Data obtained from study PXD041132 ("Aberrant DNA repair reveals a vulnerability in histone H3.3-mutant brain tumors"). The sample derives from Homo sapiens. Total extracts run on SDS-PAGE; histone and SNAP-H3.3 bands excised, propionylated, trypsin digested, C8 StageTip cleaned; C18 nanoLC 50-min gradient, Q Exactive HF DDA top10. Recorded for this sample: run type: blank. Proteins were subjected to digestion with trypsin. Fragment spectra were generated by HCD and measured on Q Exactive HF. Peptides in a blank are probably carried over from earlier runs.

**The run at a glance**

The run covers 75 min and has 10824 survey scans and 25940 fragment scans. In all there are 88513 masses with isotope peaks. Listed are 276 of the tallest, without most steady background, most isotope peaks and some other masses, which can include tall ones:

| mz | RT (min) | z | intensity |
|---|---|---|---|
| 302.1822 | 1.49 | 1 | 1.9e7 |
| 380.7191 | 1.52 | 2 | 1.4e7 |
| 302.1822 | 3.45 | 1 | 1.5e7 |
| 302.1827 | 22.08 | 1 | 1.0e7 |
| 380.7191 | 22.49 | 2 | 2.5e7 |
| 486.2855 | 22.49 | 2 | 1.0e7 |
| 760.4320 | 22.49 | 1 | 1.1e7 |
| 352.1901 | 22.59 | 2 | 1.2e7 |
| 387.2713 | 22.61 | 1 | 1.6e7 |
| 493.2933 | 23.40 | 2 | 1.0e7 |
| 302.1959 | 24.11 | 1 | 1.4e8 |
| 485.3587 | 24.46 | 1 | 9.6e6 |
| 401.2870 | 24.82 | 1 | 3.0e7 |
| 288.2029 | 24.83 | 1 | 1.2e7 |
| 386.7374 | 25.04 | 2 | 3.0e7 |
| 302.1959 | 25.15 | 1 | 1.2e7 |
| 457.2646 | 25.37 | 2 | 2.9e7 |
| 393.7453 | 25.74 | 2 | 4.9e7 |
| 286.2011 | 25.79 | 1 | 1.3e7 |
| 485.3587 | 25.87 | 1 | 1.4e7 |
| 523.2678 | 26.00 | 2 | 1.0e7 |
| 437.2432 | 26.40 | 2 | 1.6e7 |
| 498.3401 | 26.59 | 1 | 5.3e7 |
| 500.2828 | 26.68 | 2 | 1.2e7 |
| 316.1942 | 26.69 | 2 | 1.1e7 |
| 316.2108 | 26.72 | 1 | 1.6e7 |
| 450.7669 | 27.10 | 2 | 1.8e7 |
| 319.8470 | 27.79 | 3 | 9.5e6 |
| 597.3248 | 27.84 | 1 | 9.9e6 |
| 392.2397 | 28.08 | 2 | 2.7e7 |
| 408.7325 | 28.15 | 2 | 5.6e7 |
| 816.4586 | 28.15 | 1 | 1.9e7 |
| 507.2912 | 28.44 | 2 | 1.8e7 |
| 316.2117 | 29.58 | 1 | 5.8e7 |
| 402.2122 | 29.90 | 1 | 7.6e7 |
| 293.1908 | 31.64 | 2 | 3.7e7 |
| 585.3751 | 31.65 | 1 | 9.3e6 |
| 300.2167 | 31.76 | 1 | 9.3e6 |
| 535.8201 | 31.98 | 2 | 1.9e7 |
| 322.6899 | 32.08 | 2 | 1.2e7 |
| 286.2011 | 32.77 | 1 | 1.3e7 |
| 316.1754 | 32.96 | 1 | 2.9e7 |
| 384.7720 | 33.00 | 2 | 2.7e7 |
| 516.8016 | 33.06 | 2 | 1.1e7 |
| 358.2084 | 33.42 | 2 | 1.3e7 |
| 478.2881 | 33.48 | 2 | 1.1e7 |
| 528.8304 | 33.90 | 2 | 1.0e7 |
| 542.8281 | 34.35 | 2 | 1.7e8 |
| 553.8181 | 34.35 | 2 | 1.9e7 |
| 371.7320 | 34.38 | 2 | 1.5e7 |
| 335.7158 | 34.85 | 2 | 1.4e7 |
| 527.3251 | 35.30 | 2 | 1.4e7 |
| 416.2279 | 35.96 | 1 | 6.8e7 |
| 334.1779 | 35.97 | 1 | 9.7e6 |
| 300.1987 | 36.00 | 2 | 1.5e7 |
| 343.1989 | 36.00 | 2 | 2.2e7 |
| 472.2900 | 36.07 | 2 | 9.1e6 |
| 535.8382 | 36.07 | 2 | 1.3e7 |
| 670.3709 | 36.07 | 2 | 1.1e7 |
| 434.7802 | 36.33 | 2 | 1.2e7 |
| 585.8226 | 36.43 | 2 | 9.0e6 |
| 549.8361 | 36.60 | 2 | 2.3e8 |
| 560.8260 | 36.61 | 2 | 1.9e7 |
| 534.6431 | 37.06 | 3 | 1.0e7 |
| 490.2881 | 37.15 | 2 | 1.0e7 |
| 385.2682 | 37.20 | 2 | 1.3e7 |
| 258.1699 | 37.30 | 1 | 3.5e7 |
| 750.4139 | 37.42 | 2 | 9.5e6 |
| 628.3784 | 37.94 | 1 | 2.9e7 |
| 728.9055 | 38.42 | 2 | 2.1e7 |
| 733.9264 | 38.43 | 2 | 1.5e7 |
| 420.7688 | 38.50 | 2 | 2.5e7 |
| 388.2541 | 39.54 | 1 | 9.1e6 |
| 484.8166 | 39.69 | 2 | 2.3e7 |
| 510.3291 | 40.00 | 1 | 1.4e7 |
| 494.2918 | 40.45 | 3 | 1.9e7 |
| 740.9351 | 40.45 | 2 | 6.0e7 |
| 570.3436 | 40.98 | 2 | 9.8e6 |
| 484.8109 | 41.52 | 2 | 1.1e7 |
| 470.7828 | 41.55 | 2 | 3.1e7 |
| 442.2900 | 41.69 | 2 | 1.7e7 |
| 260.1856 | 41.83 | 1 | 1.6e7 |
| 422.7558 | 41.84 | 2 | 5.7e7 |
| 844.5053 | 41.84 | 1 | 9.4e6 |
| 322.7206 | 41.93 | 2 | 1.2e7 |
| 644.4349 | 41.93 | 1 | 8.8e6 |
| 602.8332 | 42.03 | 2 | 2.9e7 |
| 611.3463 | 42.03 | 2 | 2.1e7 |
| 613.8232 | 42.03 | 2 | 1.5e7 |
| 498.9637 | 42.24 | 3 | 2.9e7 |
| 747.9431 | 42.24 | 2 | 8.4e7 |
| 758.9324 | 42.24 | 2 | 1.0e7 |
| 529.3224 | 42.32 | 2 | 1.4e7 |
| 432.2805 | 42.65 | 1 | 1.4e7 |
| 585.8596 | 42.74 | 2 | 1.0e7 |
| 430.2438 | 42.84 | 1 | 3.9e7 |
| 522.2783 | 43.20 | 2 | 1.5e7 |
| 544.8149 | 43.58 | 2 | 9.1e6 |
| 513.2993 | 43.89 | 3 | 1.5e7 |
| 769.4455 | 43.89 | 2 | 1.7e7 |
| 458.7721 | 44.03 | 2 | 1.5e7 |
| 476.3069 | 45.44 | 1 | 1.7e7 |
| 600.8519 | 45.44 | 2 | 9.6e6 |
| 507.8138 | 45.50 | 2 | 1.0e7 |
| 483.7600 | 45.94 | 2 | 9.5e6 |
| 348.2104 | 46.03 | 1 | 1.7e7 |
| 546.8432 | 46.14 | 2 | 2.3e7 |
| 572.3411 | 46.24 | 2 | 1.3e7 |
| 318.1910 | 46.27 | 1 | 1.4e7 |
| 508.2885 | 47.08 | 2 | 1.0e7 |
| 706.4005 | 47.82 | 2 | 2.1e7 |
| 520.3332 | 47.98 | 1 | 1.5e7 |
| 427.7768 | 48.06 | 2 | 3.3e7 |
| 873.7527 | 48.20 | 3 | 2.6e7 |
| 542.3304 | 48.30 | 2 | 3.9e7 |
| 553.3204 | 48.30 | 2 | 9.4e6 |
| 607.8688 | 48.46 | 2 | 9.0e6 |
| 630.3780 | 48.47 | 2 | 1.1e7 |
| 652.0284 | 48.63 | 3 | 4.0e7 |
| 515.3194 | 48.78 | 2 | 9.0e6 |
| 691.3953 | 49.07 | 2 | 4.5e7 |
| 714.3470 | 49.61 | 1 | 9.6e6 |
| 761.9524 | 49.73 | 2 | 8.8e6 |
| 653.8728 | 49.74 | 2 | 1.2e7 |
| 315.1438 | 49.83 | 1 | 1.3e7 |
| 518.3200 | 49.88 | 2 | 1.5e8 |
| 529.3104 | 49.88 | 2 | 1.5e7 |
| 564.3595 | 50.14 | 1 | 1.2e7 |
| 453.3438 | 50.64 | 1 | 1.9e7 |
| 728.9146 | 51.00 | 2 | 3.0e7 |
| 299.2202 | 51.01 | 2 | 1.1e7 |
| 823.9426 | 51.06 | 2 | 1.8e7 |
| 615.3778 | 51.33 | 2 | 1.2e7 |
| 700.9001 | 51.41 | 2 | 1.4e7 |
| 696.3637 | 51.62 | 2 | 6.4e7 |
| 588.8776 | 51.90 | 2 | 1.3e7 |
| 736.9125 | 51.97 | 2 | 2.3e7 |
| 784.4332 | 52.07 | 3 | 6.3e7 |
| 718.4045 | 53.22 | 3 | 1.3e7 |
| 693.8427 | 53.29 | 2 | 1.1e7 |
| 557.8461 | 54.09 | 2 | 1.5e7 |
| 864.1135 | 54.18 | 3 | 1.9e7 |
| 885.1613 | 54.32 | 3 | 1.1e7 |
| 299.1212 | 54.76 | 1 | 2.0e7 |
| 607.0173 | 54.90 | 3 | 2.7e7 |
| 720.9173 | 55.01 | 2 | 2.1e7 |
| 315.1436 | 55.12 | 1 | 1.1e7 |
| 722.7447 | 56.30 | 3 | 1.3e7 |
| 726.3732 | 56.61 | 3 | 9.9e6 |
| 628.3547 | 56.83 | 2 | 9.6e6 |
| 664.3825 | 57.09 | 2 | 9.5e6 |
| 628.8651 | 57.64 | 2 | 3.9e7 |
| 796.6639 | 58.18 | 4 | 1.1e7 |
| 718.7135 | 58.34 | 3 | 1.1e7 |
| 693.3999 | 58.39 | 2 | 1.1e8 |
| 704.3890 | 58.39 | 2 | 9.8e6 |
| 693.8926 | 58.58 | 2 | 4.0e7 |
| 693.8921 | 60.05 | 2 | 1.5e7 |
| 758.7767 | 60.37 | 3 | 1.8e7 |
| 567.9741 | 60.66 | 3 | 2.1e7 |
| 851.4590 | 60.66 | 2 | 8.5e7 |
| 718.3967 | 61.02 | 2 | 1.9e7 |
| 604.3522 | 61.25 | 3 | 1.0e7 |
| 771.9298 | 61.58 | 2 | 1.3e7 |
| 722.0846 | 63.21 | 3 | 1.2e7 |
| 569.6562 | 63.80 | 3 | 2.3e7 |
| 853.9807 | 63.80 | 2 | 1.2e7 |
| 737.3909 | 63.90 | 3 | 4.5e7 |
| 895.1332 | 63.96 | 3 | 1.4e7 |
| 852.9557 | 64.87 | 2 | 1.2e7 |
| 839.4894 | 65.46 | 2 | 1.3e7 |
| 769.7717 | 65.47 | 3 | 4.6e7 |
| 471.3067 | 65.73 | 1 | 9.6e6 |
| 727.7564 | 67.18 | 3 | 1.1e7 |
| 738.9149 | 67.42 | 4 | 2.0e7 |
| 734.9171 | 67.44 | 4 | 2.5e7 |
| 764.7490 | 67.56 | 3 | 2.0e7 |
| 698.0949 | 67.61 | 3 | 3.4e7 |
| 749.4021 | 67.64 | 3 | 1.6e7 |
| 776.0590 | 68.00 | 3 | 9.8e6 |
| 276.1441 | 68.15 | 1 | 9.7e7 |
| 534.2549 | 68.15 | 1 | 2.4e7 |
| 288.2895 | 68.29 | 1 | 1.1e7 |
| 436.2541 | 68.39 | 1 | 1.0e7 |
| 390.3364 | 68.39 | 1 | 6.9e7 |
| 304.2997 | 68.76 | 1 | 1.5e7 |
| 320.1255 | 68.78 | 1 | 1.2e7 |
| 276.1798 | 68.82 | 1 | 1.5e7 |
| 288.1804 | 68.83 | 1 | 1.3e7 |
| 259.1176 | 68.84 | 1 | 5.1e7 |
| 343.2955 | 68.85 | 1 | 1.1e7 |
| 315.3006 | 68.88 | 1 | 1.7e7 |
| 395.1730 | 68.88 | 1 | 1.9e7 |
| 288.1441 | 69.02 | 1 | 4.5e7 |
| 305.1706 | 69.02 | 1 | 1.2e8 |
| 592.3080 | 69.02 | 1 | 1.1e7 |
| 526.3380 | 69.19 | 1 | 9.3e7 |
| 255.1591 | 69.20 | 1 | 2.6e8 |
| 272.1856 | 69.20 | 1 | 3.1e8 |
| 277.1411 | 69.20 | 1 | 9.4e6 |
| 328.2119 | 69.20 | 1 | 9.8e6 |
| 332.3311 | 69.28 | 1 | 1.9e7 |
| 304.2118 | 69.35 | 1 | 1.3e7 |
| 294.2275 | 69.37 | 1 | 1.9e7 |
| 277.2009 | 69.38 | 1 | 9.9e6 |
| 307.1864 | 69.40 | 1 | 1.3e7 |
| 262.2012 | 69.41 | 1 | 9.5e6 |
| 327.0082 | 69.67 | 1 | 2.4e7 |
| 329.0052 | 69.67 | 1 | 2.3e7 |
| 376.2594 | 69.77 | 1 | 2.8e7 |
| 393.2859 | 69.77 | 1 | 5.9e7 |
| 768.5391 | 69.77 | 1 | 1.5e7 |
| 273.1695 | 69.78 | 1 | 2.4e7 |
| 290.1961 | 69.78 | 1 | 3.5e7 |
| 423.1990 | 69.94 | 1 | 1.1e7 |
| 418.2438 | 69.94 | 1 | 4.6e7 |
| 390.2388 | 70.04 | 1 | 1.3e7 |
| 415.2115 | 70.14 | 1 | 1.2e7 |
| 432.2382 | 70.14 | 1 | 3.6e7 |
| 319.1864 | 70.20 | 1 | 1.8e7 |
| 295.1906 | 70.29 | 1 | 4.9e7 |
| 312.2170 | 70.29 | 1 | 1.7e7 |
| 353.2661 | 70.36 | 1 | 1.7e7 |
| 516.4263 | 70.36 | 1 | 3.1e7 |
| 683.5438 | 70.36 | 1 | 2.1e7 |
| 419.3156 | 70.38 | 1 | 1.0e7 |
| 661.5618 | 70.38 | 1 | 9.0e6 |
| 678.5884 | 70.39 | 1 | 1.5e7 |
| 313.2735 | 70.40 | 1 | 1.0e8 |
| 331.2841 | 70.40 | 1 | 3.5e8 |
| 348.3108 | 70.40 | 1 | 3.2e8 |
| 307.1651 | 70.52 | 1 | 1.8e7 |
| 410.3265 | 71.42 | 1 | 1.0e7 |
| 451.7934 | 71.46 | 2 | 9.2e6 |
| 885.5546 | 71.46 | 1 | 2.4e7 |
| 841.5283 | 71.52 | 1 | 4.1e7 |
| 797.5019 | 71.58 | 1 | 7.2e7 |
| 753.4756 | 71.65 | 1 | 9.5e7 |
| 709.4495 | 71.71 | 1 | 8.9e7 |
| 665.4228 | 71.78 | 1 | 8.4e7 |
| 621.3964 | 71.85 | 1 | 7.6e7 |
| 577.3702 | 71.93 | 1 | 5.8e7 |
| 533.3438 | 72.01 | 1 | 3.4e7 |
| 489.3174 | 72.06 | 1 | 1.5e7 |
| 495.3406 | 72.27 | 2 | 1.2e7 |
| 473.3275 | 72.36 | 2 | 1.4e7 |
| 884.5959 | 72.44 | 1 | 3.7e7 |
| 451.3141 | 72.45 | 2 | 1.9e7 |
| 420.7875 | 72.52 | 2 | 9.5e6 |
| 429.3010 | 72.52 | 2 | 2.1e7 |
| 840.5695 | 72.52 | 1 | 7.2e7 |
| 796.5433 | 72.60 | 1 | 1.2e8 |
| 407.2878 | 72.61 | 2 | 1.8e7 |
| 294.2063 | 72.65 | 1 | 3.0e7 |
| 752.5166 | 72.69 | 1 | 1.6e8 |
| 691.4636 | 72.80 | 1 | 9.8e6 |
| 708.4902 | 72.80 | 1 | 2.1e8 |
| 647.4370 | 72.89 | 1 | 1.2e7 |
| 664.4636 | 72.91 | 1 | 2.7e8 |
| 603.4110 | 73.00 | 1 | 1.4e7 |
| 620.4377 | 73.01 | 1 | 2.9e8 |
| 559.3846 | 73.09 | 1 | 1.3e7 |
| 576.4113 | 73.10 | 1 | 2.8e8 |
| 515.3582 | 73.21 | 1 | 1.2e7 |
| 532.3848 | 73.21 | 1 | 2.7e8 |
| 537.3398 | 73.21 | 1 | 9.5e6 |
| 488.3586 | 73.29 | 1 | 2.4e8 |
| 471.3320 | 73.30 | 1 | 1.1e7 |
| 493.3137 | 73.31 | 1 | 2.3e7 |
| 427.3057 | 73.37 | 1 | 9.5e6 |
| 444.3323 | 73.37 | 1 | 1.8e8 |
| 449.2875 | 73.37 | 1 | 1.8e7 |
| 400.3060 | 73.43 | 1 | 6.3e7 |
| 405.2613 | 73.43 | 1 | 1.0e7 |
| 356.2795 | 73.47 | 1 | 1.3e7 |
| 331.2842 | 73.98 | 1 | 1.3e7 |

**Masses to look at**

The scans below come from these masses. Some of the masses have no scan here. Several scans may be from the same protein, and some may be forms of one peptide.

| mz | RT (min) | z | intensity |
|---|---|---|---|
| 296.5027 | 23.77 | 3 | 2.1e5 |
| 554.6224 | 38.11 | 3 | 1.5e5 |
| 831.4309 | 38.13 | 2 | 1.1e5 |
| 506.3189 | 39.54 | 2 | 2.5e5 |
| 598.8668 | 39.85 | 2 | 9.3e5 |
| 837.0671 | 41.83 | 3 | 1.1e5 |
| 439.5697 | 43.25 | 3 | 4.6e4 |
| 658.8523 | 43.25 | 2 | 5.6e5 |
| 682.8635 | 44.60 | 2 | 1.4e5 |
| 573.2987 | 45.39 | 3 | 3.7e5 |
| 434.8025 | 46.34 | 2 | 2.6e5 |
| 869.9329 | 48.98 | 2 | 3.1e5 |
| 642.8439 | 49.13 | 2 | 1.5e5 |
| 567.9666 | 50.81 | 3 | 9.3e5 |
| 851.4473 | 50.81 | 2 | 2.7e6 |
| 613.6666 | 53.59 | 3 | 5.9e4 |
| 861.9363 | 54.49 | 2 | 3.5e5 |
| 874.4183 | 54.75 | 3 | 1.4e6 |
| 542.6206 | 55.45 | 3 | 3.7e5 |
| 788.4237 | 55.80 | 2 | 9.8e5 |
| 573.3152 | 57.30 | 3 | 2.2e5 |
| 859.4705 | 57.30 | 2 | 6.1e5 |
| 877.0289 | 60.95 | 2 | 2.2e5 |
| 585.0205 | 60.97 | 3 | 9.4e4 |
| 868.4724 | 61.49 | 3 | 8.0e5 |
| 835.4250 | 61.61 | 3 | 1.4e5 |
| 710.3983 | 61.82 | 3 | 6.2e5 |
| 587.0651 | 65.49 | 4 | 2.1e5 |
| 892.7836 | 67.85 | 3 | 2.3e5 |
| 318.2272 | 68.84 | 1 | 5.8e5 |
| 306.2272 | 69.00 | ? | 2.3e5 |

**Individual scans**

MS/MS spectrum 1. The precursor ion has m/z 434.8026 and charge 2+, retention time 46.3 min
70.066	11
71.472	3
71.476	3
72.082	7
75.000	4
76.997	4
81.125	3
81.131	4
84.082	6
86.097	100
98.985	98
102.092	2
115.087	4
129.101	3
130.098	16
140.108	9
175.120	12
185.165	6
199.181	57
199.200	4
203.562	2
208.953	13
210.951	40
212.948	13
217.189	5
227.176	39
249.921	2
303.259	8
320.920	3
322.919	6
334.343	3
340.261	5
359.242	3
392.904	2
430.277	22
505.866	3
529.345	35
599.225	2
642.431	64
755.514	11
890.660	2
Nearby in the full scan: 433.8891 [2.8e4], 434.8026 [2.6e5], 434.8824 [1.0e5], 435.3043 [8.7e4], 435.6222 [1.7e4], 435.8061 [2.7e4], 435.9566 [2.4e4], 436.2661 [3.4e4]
Identified fragments:
y1+ +R 175.120
y2+ +K[Propionyl] 359.242
y3+ +A 430.277
y4+ +V 529.345
y5+ +L 642.431
y6+ +L 755.514
b2+ +IL 227.176
b3+ +L 340.261
a2+ 199.181
immonium V 72.082
immonium L/I 86.097
Top hit: ILLVAK[Propionyl]R (0.90)

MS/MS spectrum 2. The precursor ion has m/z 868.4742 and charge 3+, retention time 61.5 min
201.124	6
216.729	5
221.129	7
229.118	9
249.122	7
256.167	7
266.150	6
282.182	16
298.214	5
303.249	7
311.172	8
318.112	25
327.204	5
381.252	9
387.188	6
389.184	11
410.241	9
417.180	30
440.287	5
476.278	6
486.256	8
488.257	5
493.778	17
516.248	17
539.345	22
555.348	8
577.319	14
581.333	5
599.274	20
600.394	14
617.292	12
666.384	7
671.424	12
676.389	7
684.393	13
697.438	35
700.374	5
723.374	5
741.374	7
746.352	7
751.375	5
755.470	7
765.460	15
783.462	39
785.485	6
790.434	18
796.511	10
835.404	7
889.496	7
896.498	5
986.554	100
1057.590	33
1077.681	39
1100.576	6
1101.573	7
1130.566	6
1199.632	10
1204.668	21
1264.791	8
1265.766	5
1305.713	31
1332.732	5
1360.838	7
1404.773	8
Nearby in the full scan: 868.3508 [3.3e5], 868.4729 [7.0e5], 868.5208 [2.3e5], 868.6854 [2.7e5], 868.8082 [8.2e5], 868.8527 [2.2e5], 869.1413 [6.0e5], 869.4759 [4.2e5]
Identified fragments:
y4+ 476.278
y5+ +T 577.319
y6+ +V 676.389
y7+ +N 790.434
y8+ +V 889.496
y9+ +P 986.554
y9++ 493.778
y10+ +A 1057.590
y11+ +F 1204.668
y12+ +T 1305.713
y13+ +V 1404.773
b2+ +VE 229.118
b4+ +TG 387.188
b5+ +V 486.256
b8+ +LK[Lactyl]P 896.498
b10+ +GM[Oxidation] 1100.576
b11+ +V 1199.632
b13++ +VT 700.374
b6-H2O+ 581.333
a2+ 201.124
int. PVN 311.172
int. PVNV 410.241
b10+ iso1 1101.573
Top hit: VETGVLK[Lactyl]PGM[Oxidation]VVTFAPVNVTTEVK (0.70)

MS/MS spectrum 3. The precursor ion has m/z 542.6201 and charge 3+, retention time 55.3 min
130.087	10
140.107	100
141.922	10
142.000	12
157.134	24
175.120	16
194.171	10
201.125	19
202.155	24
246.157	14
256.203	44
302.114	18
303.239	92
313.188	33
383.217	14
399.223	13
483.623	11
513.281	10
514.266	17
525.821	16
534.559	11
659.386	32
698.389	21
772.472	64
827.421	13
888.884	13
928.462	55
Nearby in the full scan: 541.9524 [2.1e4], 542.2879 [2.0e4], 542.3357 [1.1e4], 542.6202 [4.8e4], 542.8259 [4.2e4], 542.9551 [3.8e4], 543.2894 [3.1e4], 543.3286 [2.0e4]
Identified fragments:
y1+ +R 175.120
y2+ +A 246.157
y3+ +H 383.217
y6+ +EK[Propionyl]M 827.421
b3+ +K[Propionyl]VD 399.223
b5+ +WL 698.389
a1+ 157.134
a2+ 256.203
int. VDWL 514.266
Top hit: K[Propionyl]VDWLTEK[Propionyl]MHAR (0.65); or [Propionyl]-KVDWLTEK[Propionyl]MHAR (0.25)
The site of the modification is ambiguous.

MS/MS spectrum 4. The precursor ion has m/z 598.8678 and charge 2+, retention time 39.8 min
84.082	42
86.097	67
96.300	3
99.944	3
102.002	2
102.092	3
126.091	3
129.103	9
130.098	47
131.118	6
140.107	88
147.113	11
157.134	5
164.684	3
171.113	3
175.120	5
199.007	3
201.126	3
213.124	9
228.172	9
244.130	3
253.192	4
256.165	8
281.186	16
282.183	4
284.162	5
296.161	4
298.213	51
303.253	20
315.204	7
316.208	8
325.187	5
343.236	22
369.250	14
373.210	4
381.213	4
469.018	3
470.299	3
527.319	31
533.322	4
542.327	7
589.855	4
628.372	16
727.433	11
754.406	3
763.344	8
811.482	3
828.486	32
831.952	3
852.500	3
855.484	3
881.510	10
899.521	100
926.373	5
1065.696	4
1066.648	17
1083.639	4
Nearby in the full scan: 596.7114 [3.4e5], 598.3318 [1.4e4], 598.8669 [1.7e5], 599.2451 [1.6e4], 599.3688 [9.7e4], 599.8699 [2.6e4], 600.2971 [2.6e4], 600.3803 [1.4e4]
Identified fragments:
y1+ +K 147.113
y3+ +PV 343.236
y5+ +PS 527.319
y6+ +T 628.372
y7+ +V 727.433
y8+ +T 828.486
y9+ +A 899.521
y10+ +K[Propionyl] 1083.639
y10++ 542.327
b2+ +LK[Propionyl] 298.213
b3+ +A 369.250
b4+ +T 470.299
y1-H2O+ 129.103
y2-H2O+ 228.172
y9-H2O+ 881.510
y10-H2O++ 533.322
b2-NH3+ 281.186
precursor-H2O++ 589.855
int. TV 201.126
int. K[Propionyl]A 256.165
int. SPV 284.162
int. ATVT 373.210
int. PSPV 381.213
immonium K-NH3 84.082
immonium L/I 86.097
Top hit: LK[Propionyl]ATVTPSPVK (0.90)

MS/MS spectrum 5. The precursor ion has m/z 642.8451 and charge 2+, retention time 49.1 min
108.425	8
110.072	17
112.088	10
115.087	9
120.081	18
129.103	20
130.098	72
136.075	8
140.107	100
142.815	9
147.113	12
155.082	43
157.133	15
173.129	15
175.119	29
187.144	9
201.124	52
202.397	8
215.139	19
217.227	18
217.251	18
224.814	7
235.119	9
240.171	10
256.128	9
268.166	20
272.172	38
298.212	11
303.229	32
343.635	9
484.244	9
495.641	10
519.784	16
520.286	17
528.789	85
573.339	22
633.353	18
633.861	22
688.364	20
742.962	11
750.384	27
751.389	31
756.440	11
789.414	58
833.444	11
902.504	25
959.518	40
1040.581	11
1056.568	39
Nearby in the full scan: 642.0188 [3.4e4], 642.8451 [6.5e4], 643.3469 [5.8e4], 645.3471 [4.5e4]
Identified fragments:
y1+ +R 175.119
y2+ +P 272.172
y5+ +TTV 573.339
y6+ +D 688.364
y7+ +T 789.414
y8+ +L 902.504
y9+ +G 959.518
y10+ +P 1056.568
y10++ 528.789
y10-H2O++ 519.784
a2+ 201.124
int. IPG 268.166
int. PGLTD 484.244
immonium R-NH3 112.088
y10-H2O++ iso1 520.286
Top hit: DIPGLTDTTVPR (0.99)

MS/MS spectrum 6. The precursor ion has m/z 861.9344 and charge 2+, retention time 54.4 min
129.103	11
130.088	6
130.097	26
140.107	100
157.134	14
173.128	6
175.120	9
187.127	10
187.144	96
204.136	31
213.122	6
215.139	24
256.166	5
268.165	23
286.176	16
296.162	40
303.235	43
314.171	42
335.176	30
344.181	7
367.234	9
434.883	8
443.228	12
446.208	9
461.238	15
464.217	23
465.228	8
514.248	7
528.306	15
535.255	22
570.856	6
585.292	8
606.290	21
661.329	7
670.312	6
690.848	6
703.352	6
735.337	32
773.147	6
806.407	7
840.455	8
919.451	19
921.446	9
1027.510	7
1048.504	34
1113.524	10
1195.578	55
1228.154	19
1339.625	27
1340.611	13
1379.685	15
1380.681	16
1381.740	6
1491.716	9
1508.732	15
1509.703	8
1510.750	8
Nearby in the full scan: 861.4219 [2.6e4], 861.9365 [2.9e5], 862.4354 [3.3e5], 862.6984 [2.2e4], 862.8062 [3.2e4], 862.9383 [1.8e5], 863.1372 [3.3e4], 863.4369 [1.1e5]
Identified fragments:
y2+ +GK 204.136
y3+ +M 335.176
y4+ +E 464.217
y5+ +A 535.255
y6+ +A 606.290
y7+ +E 735.337
y8+ +K[Propionyl] 919.451
y9+ +E 1048.504
y10+ +F 1195.578
y11+ +K[Propionyl] 1379.685
y12+ +E 1508.732
b2+ +TI 215.139
b3+ +E 344.181
b4+ +K[Propionyl] 528.306
y1-H2O+ 129.103
y1-NH3+ 130.088
y4-H2O+ 446.208
y12-NH3+ 1491.716
a2+ 187.144
int. EK[Propionyl]-CO 286.176
int. EK[Propionyl]-H2O 296.162
int. EK[Propionyl] 314.171
int. EK[Propionyl]F-H2O 443.228
int. EK[Propionyl]F 461.238
int. EK[Propionyl]EA 514.248
y11+ iso1 1380.681
Top hit: TIEK[Propionyl]FEK[Propionyl]EAAEMGK (0.90)

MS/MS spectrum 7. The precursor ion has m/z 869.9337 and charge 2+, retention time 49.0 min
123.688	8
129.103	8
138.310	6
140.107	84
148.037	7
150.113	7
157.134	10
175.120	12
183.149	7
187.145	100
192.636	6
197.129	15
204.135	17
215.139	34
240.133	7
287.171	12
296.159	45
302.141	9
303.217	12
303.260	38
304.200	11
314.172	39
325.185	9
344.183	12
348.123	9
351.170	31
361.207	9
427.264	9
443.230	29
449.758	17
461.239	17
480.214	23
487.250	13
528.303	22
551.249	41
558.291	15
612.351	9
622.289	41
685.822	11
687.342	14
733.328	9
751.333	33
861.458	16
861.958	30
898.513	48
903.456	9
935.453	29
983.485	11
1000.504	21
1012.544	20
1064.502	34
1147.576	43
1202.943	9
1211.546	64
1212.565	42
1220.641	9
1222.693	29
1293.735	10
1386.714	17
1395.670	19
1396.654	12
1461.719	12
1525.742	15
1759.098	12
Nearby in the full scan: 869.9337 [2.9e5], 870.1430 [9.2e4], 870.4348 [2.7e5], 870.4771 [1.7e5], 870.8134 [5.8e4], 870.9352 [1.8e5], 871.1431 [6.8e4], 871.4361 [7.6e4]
Compared with scan 6, the neutral mass is about 16.00 Da heavier. Shared peaks include scan 6's b2+, b3+, b4+ and y2+. Shifted by that mass: that scan's y3+ to 351.170, y4+ to 480.214, y5+ to 551.249, y6+ to 622.289, y7+ to 751.333.
Identified fragments:
y2+ +GK 204.135
y3+ +M[Oxidation] 351.170
y4+ +E 480.214
y5+ +A 551.249
y6+ +A 622.289
y7+ +E 751.333
y8+ +K[Propionyl] 935.453
y9+ +E 1064.502
b2+ +TI 215.139
b3+ +E 344.183
b4+ +K[Propionyl] 528.303
y1-H2O+ 129.103
y3-CH4SO+ 287.171
y5-CH4SO+ 487.250
y6-CH4SO+ 558.291
b2-H2O+ 197.129
a2+ 187.145
int. AEM[Oxidation] 348.123
int. EK[Propionyl]F-H2O 443.230
int. EK[Propionyl]F 461.239
Top hit: TIEK[Propionyl]FEK[Propionyl]EAAEM[Oxidation]GK (0.90)

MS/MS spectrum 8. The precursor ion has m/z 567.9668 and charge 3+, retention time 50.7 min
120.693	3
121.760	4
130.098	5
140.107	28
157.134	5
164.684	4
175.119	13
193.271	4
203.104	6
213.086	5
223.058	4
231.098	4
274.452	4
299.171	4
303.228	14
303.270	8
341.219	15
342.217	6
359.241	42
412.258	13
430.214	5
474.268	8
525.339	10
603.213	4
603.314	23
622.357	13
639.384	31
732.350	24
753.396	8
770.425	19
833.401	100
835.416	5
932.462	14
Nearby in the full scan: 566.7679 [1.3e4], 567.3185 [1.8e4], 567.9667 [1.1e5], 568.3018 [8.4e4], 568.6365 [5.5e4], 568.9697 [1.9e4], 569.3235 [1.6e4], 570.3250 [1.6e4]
Identified fragments:
y1+ +R 175.119
y2+ +K[Propionyl] 359.241
y3+ +D 474.268
y4+ +E 603.314
y5+ +E 732.350
y6+ +T 833.401
y7+ +V 932.462
b3+ +[Propionyl]-KGV 341.219
b4+ +A 412.258
b5+ +I 525.339
b6+ +N 639.384
b7+ +M 770.425
y2-NH3+ 342.217
b6-NH3+ 622.357
b7-NH3+ 753.396
a1+ 157.134
int. TE-CO 203.104
int. TE-H2O 213.086
int. TE 231.098
int. AIN 299.171
int. AINM 430.214
Top hit: [Propionyl]-KGVAINMVTEEDK[Propionyl]R (0.70); or K[Propionyl]GVAINMVTEEDK[Propionyl]R (0.15)
The site of the modification is ambiguous.

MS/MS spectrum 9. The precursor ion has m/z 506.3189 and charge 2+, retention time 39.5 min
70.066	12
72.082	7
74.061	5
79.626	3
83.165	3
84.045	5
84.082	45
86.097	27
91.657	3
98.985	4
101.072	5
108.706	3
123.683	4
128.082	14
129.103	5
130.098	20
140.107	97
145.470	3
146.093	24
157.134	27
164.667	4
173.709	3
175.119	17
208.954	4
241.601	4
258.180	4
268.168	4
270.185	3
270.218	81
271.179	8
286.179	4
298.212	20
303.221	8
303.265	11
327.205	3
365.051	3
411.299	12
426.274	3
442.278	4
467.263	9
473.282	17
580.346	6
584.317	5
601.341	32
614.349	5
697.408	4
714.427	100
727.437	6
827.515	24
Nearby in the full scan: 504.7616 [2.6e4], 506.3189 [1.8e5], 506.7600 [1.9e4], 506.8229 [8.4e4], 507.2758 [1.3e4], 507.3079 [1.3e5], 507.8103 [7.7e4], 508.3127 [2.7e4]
Identified fragments:
y1+ +R 175.119
y3+ +NK[Propionyl] 473.282
y4+ +Q 601.341
y5+ +L 714.427
y6+ +L 827.515
b2+ +K[Propionyl]L 298.212
b3+ +L 411.299
b4++ +Q 270.185
b5++ +N 327.205
y4-NH3+ 584.317
y5-NH3+ 697.408
a1+ 157.134
a2+ 270.218
immonium Q-NH3 84.045
immonium L/I 86.097
immonium Q 101.072
Top hit: K[Propionyl]LLQNK[Propionyl]R (0.90)

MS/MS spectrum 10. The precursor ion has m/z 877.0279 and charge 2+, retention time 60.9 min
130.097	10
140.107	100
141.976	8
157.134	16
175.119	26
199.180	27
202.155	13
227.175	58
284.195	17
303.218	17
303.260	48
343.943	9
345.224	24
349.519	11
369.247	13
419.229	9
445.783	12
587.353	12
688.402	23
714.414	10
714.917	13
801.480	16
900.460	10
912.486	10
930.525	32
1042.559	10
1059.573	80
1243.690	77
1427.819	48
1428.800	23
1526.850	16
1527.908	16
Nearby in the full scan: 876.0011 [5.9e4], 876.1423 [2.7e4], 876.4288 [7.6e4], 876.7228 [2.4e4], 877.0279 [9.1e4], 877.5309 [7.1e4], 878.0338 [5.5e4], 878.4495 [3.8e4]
Identified fragments:
y1+ +R 175.119
y3+ +GI 345.224
y5+ +LE 587.353
y6+ +T 688.402
y7+ +L 801.480
y8+ +E 930.525
y9+ +E 1059.573
y10+ +K[Propionyl] 1243.690
y11+ +K[Propionyl] 1427.819
y11++ 714.414
y12+ +V 1526.850
b2+ +IL 227.175
y9-NH3+ 1042.559
a2+ 199.180
int. VK[Propionyl] 284.195
int. K[Propionyl]K[Propionyl] 369.247
y11++ iso1 714.917
Top hit: ILVK[Propionyl]K[Propionyl]EELTLEGIR (0.90)

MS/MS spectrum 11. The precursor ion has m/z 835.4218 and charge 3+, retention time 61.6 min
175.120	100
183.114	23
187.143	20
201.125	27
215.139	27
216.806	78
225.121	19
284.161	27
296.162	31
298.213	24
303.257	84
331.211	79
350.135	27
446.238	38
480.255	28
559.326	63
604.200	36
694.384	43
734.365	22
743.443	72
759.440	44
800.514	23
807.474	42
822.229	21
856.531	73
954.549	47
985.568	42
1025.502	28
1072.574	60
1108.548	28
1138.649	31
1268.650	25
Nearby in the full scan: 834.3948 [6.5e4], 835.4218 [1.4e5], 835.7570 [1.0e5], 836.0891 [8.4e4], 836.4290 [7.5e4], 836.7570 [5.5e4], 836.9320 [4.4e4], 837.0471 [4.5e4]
Identified fragments:
y1+ +R 175.120
y3+ +GV 331.211
y4+ +D 446.238
y5+ +L 559.326
y6+ +K[Propionyl] 743.443
y7+ +I 856.531
y8+ +E 985.568
b2+ +IT 215.139
b3-H2O+ 284.161
a2+ 187.143
int. IK[Propionyl] 298.213
Top hit: ITSAPDM[Oxidation]EDILTESEIK[Propionyl]LDGVR (0.40)

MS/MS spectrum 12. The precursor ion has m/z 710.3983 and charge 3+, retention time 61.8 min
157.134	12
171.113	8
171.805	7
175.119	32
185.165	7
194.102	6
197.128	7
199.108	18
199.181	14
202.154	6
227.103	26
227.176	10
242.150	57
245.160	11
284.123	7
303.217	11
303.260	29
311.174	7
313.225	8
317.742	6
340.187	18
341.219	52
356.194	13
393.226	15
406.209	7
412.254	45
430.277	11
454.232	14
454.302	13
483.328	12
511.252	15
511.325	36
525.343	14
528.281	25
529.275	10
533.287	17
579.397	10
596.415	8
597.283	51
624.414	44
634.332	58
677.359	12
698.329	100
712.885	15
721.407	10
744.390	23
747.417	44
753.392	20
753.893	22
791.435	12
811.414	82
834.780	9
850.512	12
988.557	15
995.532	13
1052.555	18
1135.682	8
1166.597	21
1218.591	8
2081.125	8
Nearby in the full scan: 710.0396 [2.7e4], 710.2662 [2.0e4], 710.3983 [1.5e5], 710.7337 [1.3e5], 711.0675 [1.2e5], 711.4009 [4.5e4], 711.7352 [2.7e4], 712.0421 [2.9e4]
Identified fragments:
y1+ +R 175.119
y3+ +AF 393.226
y5+ +GM[Oxidation] 597.283
y6+ +T 698.329
y7+ +L 811.414
y7++ 406.209
y8+ +K[Propionyl] 995.532
y9+ +G 1052.555
y10+ +N 1166.597
y13++ +PEL 753.392
b2+ +AV 171.113
b4+ +GK[Propionyl] 412.254
b5+ +V 511.325
b6+ +I 624.414
b8+ +PE 850.512
y5-CH4SO+ 533.287
y6-CH4SO+ 634.332
y7-CH4SO+ 747.417
y9-CH4SO+ 988.557
y13-H2O++ 744.390
a5+ 483.328
a6+ 596.415
int. PE-CO 199.108
int. PE 227.103
int. GK[Propionyl] 242.150
int. IPE 340.187
int. VGK[Propionyl] 341.219
int. NGK[Propionyl] 356.194
int. PELN 454.232
int. GK[Propionyl]VI 454.302
int. PELNG 511.252
y13++ iso1 753.893
Top hit: AVGK[Propionyl]VIPELNGK[Propionyl]LTGM[Oxidation]AFR (0.90)

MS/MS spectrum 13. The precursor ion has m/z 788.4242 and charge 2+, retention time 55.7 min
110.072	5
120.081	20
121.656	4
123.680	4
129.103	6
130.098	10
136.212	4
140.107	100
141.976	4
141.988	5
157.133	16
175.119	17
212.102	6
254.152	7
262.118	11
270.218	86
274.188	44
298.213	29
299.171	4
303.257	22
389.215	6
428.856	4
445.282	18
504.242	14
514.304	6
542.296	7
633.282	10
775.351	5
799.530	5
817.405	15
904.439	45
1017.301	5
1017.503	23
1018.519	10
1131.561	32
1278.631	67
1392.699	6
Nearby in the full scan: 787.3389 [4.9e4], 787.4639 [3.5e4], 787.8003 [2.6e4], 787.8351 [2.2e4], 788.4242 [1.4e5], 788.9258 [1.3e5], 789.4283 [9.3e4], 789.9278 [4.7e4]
Identified fragments:
y1+ +R 175.119
y2+ +V 274.188
y3+ +D 389.215
y4+ +D 504.242
y5+ +E 633.282
y6+ +K[Propionyl] 817.405
y7+ +S 904.439
y9+ +NL 1131.561
y10+ +F 1278.631
b2+ +K[Propionyl]L 298.213
b3+ +F 445.282
b4-NH3+ 542.296
a1+ 157.133
a2+ 270.218
int. FN 262.118
immonium F 120.081
Top hit: K[Propionyl]LFNLSK[Propionyl]EDDVR (0.80); or [Propionyl]-KLFNLSK[Propionyl]EDDVR (0.10)
The site of the modification is ambiguous.

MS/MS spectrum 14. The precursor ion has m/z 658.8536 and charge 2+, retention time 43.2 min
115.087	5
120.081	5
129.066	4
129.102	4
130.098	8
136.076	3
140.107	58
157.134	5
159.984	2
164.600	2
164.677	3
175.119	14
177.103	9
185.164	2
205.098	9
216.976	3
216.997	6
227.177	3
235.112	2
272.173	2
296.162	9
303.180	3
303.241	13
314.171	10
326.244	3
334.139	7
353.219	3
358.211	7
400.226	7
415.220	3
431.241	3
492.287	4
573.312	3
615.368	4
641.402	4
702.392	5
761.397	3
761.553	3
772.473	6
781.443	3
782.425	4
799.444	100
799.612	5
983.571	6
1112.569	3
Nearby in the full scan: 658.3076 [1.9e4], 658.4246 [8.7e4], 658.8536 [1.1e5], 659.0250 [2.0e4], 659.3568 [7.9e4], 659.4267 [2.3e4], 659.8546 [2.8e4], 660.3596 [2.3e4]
Identified fragments:
y1+ +R 175.119
y2+ +Q 303.180
y3+ +Q 431.241
y6+ +SAI 702.392
y7+ +P 799.444
y7++ 400.226
y8+ +K[Propionyl] 983.571
y8++ 492.287
b2+ +GF 205.098
b3+ +E 334.139
y7-H2O+ 781.443
y7-NH3+ 782.425
a2+ 177.103
int. EK[Propionyl]-H2O 296.162
int. EK[Propionyl] 314.171
immonium F 120.081
Top hit: GFEK[Propionyl]PSAIQQR (0.90)

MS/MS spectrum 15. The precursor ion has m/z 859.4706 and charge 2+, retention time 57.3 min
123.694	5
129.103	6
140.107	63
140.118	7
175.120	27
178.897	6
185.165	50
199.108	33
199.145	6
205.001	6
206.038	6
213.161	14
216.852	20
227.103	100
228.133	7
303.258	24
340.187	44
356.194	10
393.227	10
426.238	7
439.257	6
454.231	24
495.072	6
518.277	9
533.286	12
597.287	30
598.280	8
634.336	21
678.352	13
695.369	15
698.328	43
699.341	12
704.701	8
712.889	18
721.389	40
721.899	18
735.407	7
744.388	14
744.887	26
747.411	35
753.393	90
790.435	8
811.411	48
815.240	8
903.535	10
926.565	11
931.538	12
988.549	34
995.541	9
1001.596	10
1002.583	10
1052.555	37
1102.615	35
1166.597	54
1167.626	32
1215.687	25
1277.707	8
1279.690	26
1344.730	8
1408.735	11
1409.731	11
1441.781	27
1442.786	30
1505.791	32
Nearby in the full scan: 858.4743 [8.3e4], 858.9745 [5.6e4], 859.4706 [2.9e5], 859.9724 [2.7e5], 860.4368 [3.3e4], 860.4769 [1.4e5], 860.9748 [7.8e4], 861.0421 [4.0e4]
Relative to scan 12, the neutral mass is about 411.25 Da lighter. Shared peaks include scan 12's y3+, y5+, y6+, y7+, y8+, y9+, y10+ and y13++. Shifted by that mass: that scan's b6+ to 213.161 (b2+ here), b8+ to 439.257 (b4+ here).
Identified fragments:
y1+ +R 175.120
y3+ +AF 393.227
y5+ +GM[Oxidation] 597.287
y6+ +T 698.328
y7+ +L 811.411
y8+ +K[Propionyl] 995.541
y9+ +G 1052.555
y10+ +N 1166.597
y11+ +L 1279.690
y12+ +E 1408.735
y13+ +P 1505.791
y13++ 753.393
b2+ +VI 213.161
b4+ +PE 439.257
y5-CH4SO+ 533.286
y6-CH4SO+ 634.336
y8-CH4SO+ 931.538
y9-NH3++ 518.277
y11-CH4SO+ 1215.687
y12-CH4SO+ 1344.730
y13-CH4SO+ 1441.781
y13-H2O++ 744.388
y13-NH3++ 744.887
b9-H2O+ 1002.583
a2+ 185.165
int. IPE 340.187
int. NGK[Propionyl] 356.194
int. PELN 454.231
y12+ iso1 1409.731
y13-CH4SO+ iso1 1442.786
Top hit: VIPELNGK[Propionyl]LTGM[Oxidation]AFR (0.90)

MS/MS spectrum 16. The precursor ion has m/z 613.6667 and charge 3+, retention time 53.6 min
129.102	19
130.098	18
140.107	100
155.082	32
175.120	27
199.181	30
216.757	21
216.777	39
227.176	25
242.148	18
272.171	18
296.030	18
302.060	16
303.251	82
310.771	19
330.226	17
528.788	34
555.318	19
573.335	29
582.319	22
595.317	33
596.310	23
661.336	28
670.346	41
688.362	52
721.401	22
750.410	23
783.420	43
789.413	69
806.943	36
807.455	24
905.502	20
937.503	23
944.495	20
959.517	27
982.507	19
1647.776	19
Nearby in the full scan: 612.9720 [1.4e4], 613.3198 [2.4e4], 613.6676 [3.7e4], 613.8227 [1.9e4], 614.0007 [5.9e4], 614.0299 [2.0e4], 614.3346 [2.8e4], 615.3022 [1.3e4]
Identified fragments:
y1+ +R 175.120
y2+ +P 272.171
y5+ +TTV 573.335
y6+ +D 688.362
y7+ +T 789.413
y9+ +GL 959.517
y10++ +P 528.788
b2+ +K[Propionyl]G 242.148
b4+ +EK[Propionyl] 555.318
b5+ +D 670.346
b6+ +I 783.420
b8+ +PG 937.503
Top hit: K[Propionyl]GEK[Propionyl]DIPGLTDTTVPR (0.25); or [Propionyl]-KGEK[Propionyl]DIPGLTDTTVPR (0.25)
The site of the modification is ambiguous.

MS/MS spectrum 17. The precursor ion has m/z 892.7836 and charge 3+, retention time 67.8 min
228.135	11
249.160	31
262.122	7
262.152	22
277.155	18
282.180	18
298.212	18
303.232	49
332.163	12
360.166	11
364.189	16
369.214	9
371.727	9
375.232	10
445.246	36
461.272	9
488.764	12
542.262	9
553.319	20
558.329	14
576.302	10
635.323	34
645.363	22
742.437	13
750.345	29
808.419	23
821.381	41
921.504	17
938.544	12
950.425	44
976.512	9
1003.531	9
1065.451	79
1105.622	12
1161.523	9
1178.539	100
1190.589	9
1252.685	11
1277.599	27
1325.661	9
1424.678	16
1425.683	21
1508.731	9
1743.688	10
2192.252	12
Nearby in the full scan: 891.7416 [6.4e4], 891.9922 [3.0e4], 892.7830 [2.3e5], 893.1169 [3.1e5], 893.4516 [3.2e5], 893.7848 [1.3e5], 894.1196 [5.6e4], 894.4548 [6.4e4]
Identified fragments:
y2+ +SR 262.152
y3+ +L 375.232
y5+ +EM 635.323
y6+ +D 750.345
y7+ +A 821.381
y8+ +E 950.425
y9+ +D 1065.451
y10+ +L 1178.539
y11+ +V 1277.599
y12+ +F 1424.678
b2+ +YL 277.155
b3+ +S 364.189
b5+ +PK[Propionyl] 645.363
b6+ +Y 808.419
b7+ +I 921.504
b8+ +K[Propionyl] 1105.622
b8++ 553.319
b9+ +M[Oxidation] 1252.685
y10-NH3+ 1161.523
a2+ 249.160
int. PK[Propionyl] 282.180
int. IK[Propionyl] 298.212
int. K[Propionyl]M[Oxidation] 332.163
int. SPK[Propionyl] 369.214
int. PK[Propionyl]Y 445.246
int. PK[Propionyl]YI 558.329
y12+ iso1 1425.683
Top hit: YLSPK[Propionyl]YIK[Propionyl]M[Oxidation]FVLDEADEMLSR (0.85)

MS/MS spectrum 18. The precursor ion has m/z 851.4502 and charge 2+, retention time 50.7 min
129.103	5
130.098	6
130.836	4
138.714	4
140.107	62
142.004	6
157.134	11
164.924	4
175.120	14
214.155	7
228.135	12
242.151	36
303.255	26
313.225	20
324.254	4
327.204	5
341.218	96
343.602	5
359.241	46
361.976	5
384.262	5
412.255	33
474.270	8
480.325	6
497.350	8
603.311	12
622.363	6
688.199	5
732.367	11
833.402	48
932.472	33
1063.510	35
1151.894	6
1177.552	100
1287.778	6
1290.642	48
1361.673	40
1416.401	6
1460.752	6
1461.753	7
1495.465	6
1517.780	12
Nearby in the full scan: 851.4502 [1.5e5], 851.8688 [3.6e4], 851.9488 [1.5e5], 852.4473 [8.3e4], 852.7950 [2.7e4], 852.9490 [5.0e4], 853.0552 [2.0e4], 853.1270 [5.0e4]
Identified fragments:
y1+ +R 175.120
y2+ +K[Propionyl] 359.241
y3+ +D 474.270
y4+ +E 603.311
y6+ +TE 833.402
y7+ +V 932.472
y8+ +M 1063.510
y9+ +N 1177.552
y10+ +I 1290.642
y11+ +A 1361.673
y12+ +V 1460.752
y13+ +G 1517.780
b2+ +K[Propionyl]G 242.151
b3+ +V 341.218
b4+ +A 412.255
b6-NH3+ 622.363
a1+ 157.134
a2+ 214.155
a3+ 313.225
a4+ 384.262
int. IN 228.135
y12+ iso1 1461.753
Top hit: K[Propionyl]GVAINMVTEEDK[Propionyl]R (0.85)

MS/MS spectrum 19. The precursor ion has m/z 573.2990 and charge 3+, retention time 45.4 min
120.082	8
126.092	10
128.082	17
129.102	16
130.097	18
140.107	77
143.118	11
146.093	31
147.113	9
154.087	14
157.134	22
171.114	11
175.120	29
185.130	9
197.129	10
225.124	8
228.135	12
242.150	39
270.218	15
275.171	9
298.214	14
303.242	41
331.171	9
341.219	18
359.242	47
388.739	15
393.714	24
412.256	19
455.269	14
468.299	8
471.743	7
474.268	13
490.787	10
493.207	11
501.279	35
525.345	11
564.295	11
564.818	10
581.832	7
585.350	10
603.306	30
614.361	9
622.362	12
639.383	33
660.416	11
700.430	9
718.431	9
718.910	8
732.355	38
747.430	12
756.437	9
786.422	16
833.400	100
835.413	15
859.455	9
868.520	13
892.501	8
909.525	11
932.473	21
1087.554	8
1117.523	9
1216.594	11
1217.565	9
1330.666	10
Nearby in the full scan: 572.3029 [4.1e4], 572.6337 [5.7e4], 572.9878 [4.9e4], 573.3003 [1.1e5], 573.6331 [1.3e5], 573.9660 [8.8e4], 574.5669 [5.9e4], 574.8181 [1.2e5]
Compared with scan 18, this peptide measures about 15.99 Da heavier. Recurring here: that scan's b3+, b4+, y1+, y2+, y3+, y4+, y6+ and y7+.
Identified fragments:
y1+ +R 175.120
y2+ +K[Propionyl] 359.242
y3+ +D 474.268
y4+ +E 603.306
y5+ +E 732.355
y6+ +T 833.400
y7+ +V 932.473
b1+ +[Propionyl]-K 185.130
b2+ +G 242.150
b3+ +V 341.219
b3++ 171.114
b4+ +A 412.256
b5+ +I 525.345
b6+ +N 639.383
b7+ +M[Oxidation] 786.422
b7++ 393.714
b2-NH3+ 225.124
b6-NH3+ 622.362
a1+ 157.134
int. IN 228.135
Top hit: [Propionyl]-KGVAINM[Oxidation]VTEEDK[Propionyl]R (0.55); or K[Propionyl]GVAINM[Oxidation]VTEEDK[Propionyl]R (0.35)
The site of the modification is ambiguous.

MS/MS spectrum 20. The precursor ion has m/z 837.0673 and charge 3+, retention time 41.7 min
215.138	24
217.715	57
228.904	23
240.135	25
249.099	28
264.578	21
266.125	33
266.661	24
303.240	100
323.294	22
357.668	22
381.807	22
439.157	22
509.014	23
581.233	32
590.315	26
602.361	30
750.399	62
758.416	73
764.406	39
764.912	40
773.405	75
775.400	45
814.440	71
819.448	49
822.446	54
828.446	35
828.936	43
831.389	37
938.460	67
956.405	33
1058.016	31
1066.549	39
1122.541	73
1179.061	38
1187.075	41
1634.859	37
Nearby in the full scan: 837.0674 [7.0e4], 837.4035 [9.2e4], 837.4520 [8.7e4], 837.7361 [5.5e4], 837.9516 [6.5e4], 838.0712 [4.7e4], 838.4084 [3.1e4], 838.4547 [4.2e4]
Identified fragments:
y6+ 775.400
y7+ +Y 938.460
y8+ +K 1066.549
y17++ 1058.016
y18++ +E 1122.541
b2+ +HQ 266.125
b5+ +EGE 581.233
b8+ +IFD 956.405
b2-NH3+ 249.099
precursor-NH3+++ 831.389
Top hit: HQEGEIFDTEKEKYEITEQR (0.90)

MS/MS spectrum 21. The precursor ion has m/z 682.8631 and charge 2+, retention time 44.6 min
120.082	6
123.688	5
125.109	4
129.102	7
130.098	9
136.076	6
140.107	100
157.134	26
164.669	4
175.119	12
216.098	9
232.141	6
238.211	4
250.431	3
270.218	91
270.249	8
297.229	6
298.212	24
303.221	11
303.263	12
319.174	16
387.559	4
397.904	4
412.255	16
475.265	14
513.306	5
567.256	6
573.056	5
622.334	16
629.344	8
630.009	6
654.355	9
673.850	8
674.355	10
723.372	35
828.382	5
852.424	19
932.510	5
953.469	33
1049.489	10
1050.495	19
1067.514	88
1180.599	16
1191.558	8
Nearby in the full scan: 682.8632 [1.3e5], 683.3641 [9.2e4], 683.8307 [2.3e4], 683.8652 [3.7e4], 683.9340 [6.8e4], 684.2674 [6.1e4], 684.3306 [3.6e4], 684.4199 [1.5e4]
Identified fragments:
y1+ +R 175.119
y2+ +G 232.141
y3+ +S 319.174
y5+ +GV 475.265
y6+ +F 622.334
y8+ +ET 852.424
y9+ +T 953.469
y10+ +N 1067.514
y11+ +L 1180.599
b2+ +K[Propionyl]L 298.212
b3+ +N 412.255
b4+ +T 513.306
y10-NH3+ 1050.495
a1+ 157.134
a2+ 270.218
precursor-NH3++ 674.355
int. NT 216.098
immonium F 120.082
Top hit: K[Propionyl]LNTETFGVSGR (0.85)

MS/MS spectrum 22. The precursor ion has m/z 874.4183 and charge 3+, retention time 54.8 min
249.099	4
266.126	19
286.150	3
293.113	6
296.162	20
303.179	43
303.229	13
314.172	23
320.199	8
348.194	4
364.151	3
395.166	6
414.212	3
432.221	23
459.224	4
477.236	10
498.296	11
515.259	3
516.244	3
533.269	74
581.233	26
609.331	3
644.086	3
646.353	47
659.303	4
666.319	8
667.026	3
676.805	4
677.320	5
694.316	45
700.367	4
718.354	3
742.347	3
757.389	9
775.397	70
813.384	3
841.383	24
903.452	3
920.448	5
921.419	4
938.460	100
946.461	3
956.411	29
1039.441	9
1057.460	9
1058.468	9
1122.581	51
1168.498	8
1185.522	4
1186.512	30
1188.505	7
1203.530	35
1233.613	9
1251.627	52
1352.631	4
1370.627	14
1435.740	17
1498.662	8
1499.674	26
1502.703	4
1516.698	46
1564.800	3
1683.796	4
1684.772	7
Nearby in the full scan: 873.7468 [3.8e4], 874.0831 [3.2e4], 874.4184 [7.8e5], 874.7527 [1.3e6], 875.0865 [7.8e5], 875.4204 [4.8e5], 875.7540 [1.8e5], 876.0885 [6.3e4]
Relative to scan 20, this peptide measures about 112.05 Da heavier. Recurring here: that scan's b2+, b5+, b8+, y6+ and y7+.
Identified fragments:
y2+ +QR 303.179
y3+ +E 432.221
y4+ +T 533.269
y5+ +I 646.353
y6+ +E 775.397
y7+ +Y 938.460
y8+ +K[Propionyl] 1122.581
y9+ +E 1251.627
y10+ +K[Propionyl] 1435.740
y11+ +E 1564.800
b2+ +HQ 266.126
b3+ +E 395.166
b5+ +GE 581.233
b6+ +I 694.316
b7+ +F 841.383
b8+ +D 956.411
b9+ +T 1057.460
b10+ +E 1186.512
b11+ +K[Propionyl] 1370.627
b12+ +E 1499.674
b13+ +K[Propionyl] 1683.796
y2-NH3+ 286.150
y3-H2O+ 414.212
y4-H2O+ 515.259
y4-NH3+ 516.244
y6-H2O+ 757.389
y7-H2O+ 920.448
y9-H2O+ 1233.613
b2-NH3+ 249.099
b9-H2O+ 1039.441
b10-H2O+ 1168.498
b11-H2O++ 676.805
a6+ 666.319
int. YE 293.113
int. EK[Propionyl]-H2O 296.162
int. EK[Propionyl] 314.172
int. K[Propionyl]Y-CO 320.199
int. K[Propionyl]Y 348.194
int. FDT 364.151
int. EK[Propionyl]Y-H2O 459.224
int. EK[Propionyl]Y 477.236
int. K[Propionyl]EK[Propionyl] 498.296
b9+ iso1 1058.468
Top hit: HQEGEIFDTEK[Propionyl]EK[Propionyl]YEITEQR (0.90)

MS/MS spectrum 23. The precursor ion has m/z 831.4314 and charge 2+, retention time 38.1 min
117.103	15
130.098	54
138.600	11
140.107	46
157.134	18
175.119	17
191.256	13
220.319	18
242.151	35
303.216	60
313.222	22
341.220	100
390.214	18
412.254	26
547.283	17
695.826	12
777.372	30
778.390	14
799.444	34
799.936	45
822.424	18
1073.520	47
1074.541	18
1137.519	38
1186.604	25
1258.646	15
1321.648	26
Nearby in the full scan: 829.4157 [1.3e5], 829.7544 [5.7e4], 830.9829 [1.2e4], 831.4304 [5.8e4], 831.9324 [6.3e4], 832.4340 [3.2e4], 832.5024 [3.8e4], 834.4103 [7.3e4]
Relative to scan 18, the neutral mass is about 40.04 Da lighter. The peaks in common include scan 18's b2+, b3+, b4+ and y1+. Shifted by that mass: scan 18's y9+ to 1137.519, y11+ to 1321.648.
Identified fragments:
y1+ +R 175.119
y2+ +K 303.216
y4+ +ED 547.283
y6+ +TE 777.372
y9+ +NM[Oxidation]V 1137.519
y11+ +AI 1321.648
b2+ +K[Propionyl]G 242.151
b3+ +V 341.220
b4+ +A 412.254
y9-CH4SO+ 1073.520
y10-CH4SO+ 1186.604
a1+ 157.134
a3+ 313.222
precursor-H2O++ 822.424
Top hit: K[Propionyl]GVAINM[Oxidation]VTEEDKR (0.85)

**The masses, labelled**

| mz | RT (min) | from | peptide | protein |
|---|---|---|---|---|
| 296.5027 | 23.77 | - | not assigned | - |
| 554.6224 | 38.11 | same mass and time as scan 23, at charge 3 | K[Propionyl]GVAINM[Oxidation]VTEEDKR | EIF4A1 |
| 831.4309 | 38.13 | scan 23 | K[Propionyl]GVAINM[Oxidation]VTEEDKR | EIF4A1 |
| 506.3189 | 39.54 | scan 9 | K[Propionyl]LLQNK[Propionyl]R | SH3GLB1 |
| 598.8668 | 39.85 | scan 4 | LK[Propionyl]ATVTPSPVK | NUCKS1 |
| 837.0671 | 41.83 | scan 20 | HQEGEIFDTEKEKYEITEQR | RPL6 |
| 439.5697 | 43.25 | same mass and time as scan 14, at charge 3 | GFEK[Propionyl]PSAIQQR | EIF4A1 (or a close relative) |
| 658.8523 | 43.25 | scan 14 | GFEK[Propionyl]PSAIQQR | EIF4A1 (or a close relative) |
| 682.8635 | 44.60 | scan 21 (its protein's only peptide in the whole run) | K[Propionyl]LNTETFGVSGR | LSM14B (rests on one peptide) |
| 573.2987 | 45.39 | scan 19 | [Propionyl]-KGVAINM[Oxidation]VTEEDK[Propionyl]R (site uncertain) | EIF4A1 |
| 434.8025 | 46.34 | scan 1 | ILLVAK[Propionyl]R | VCL |
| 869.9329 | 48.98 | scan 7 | TIEK[Propionyl]FEK[Propionyl]EAAEM[Oxidation]GK | EEF1A1 (or a close relative) |
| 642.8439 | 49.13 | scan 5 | DIPGLTDTTVPR | RPS6 |
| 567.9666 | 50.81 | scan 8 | [Propionyl]-KGVAINMVTEEDK[Propionyl]R (site uncertain) | EIF4A1 |
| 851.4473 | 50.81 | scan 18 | K[Propionyl]GVAINMVTEEDK[Propionyl]R | EIF4A1 |
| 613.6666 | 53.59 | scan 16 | K[Propionyl]GEK[Propionyl]DIPGLTDTTVPR (only a guess) | RPS6, if the peptide is right |
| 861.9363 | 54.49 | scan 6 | TIEK[Propionyl]FEK[Propionyl]EAAEMGK | EEF1A1 (or a close relative) |
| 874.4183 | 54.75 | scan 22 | HQEGEIFDTEK[Propionyl]EK[Propionyl]YEITEQR | RPL6 |
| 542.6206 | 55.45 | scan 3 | K[Propionyl]VDWLTEK[Propionyl]MHAR (site uncertain) | EIF4A1 (or a close relative) |
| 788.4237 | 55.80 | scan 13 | K[Propionyl]LFNLSK[Propionyl]EDDVR (site uncertain) | RPS6 |
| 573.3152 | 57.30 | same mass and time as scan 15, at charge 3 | VIPELNGK[Propionyl]LTGM[Oxidation]AFR | GAPDH |
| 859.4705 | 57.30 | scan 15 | VIPELNGK[Propionyl]LTGM[Oxidation]AFR | GAPDH |
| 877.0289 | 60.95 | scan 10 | ILVK[Propionyl]K[Propionyl]EELTLEGIR | EIF4A1 |
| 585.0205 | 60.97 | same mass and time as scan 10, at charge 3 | ILVK[Propionyl]K[Propionyl]EELTLEGIR | EIF4A1 |
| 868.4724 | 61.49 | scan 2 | VETGVLK[Lactyl]PGM[Oxidation]VVTFAPVNVTTEVK (uncertain) | EEF1A1 (or a close relative), if the peptide is right |
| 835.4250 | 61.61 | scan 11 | ITSAPDM[Oxidation]EDILTESEIK[Propionyl]LDGVR (only a guess) | TSNAX, if the peptide is right |
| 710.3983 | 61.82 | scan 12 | AVGK[Propionyl]VIPELNGK[Propionyl]LTGM[Oxidation]AFR | GAPDH |
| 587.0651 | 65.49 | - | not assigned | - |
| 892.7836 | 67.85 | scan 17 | YLSPK[Propionyl]YIK[Propionyl]M[Oxidation]FVLDEADEMLSR | EIF4A1 |
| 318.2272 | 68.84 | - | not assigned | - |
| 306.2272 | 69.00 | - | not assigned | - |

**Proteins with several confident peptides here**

- Scans 3, 8, 10, 14, 17, 18, 19 and 23: 5 peptides of Eukaryotic initiation factor 4A-I (EIF4A1, P60842). These scans cover residues 51-61, 170-190, 234-247, 284-295 and 369-382 of its 406 residues. 2 of the peptides could also come from a close relative.
- Scans 5 and 13: 2 peptides of Small ribosomal subunit protein eS6 (RPS6, P62753). These scans cover residues 120-131 and 143-154 of its 249 residues. Scan 16 may belong here too.
- Scans 12 and 15: 2 peptides of Glyceraldehyde-3-phosphate dehydrogenase (GAPDH, P04406). These scans cover residues 216-234 of its 335 residues.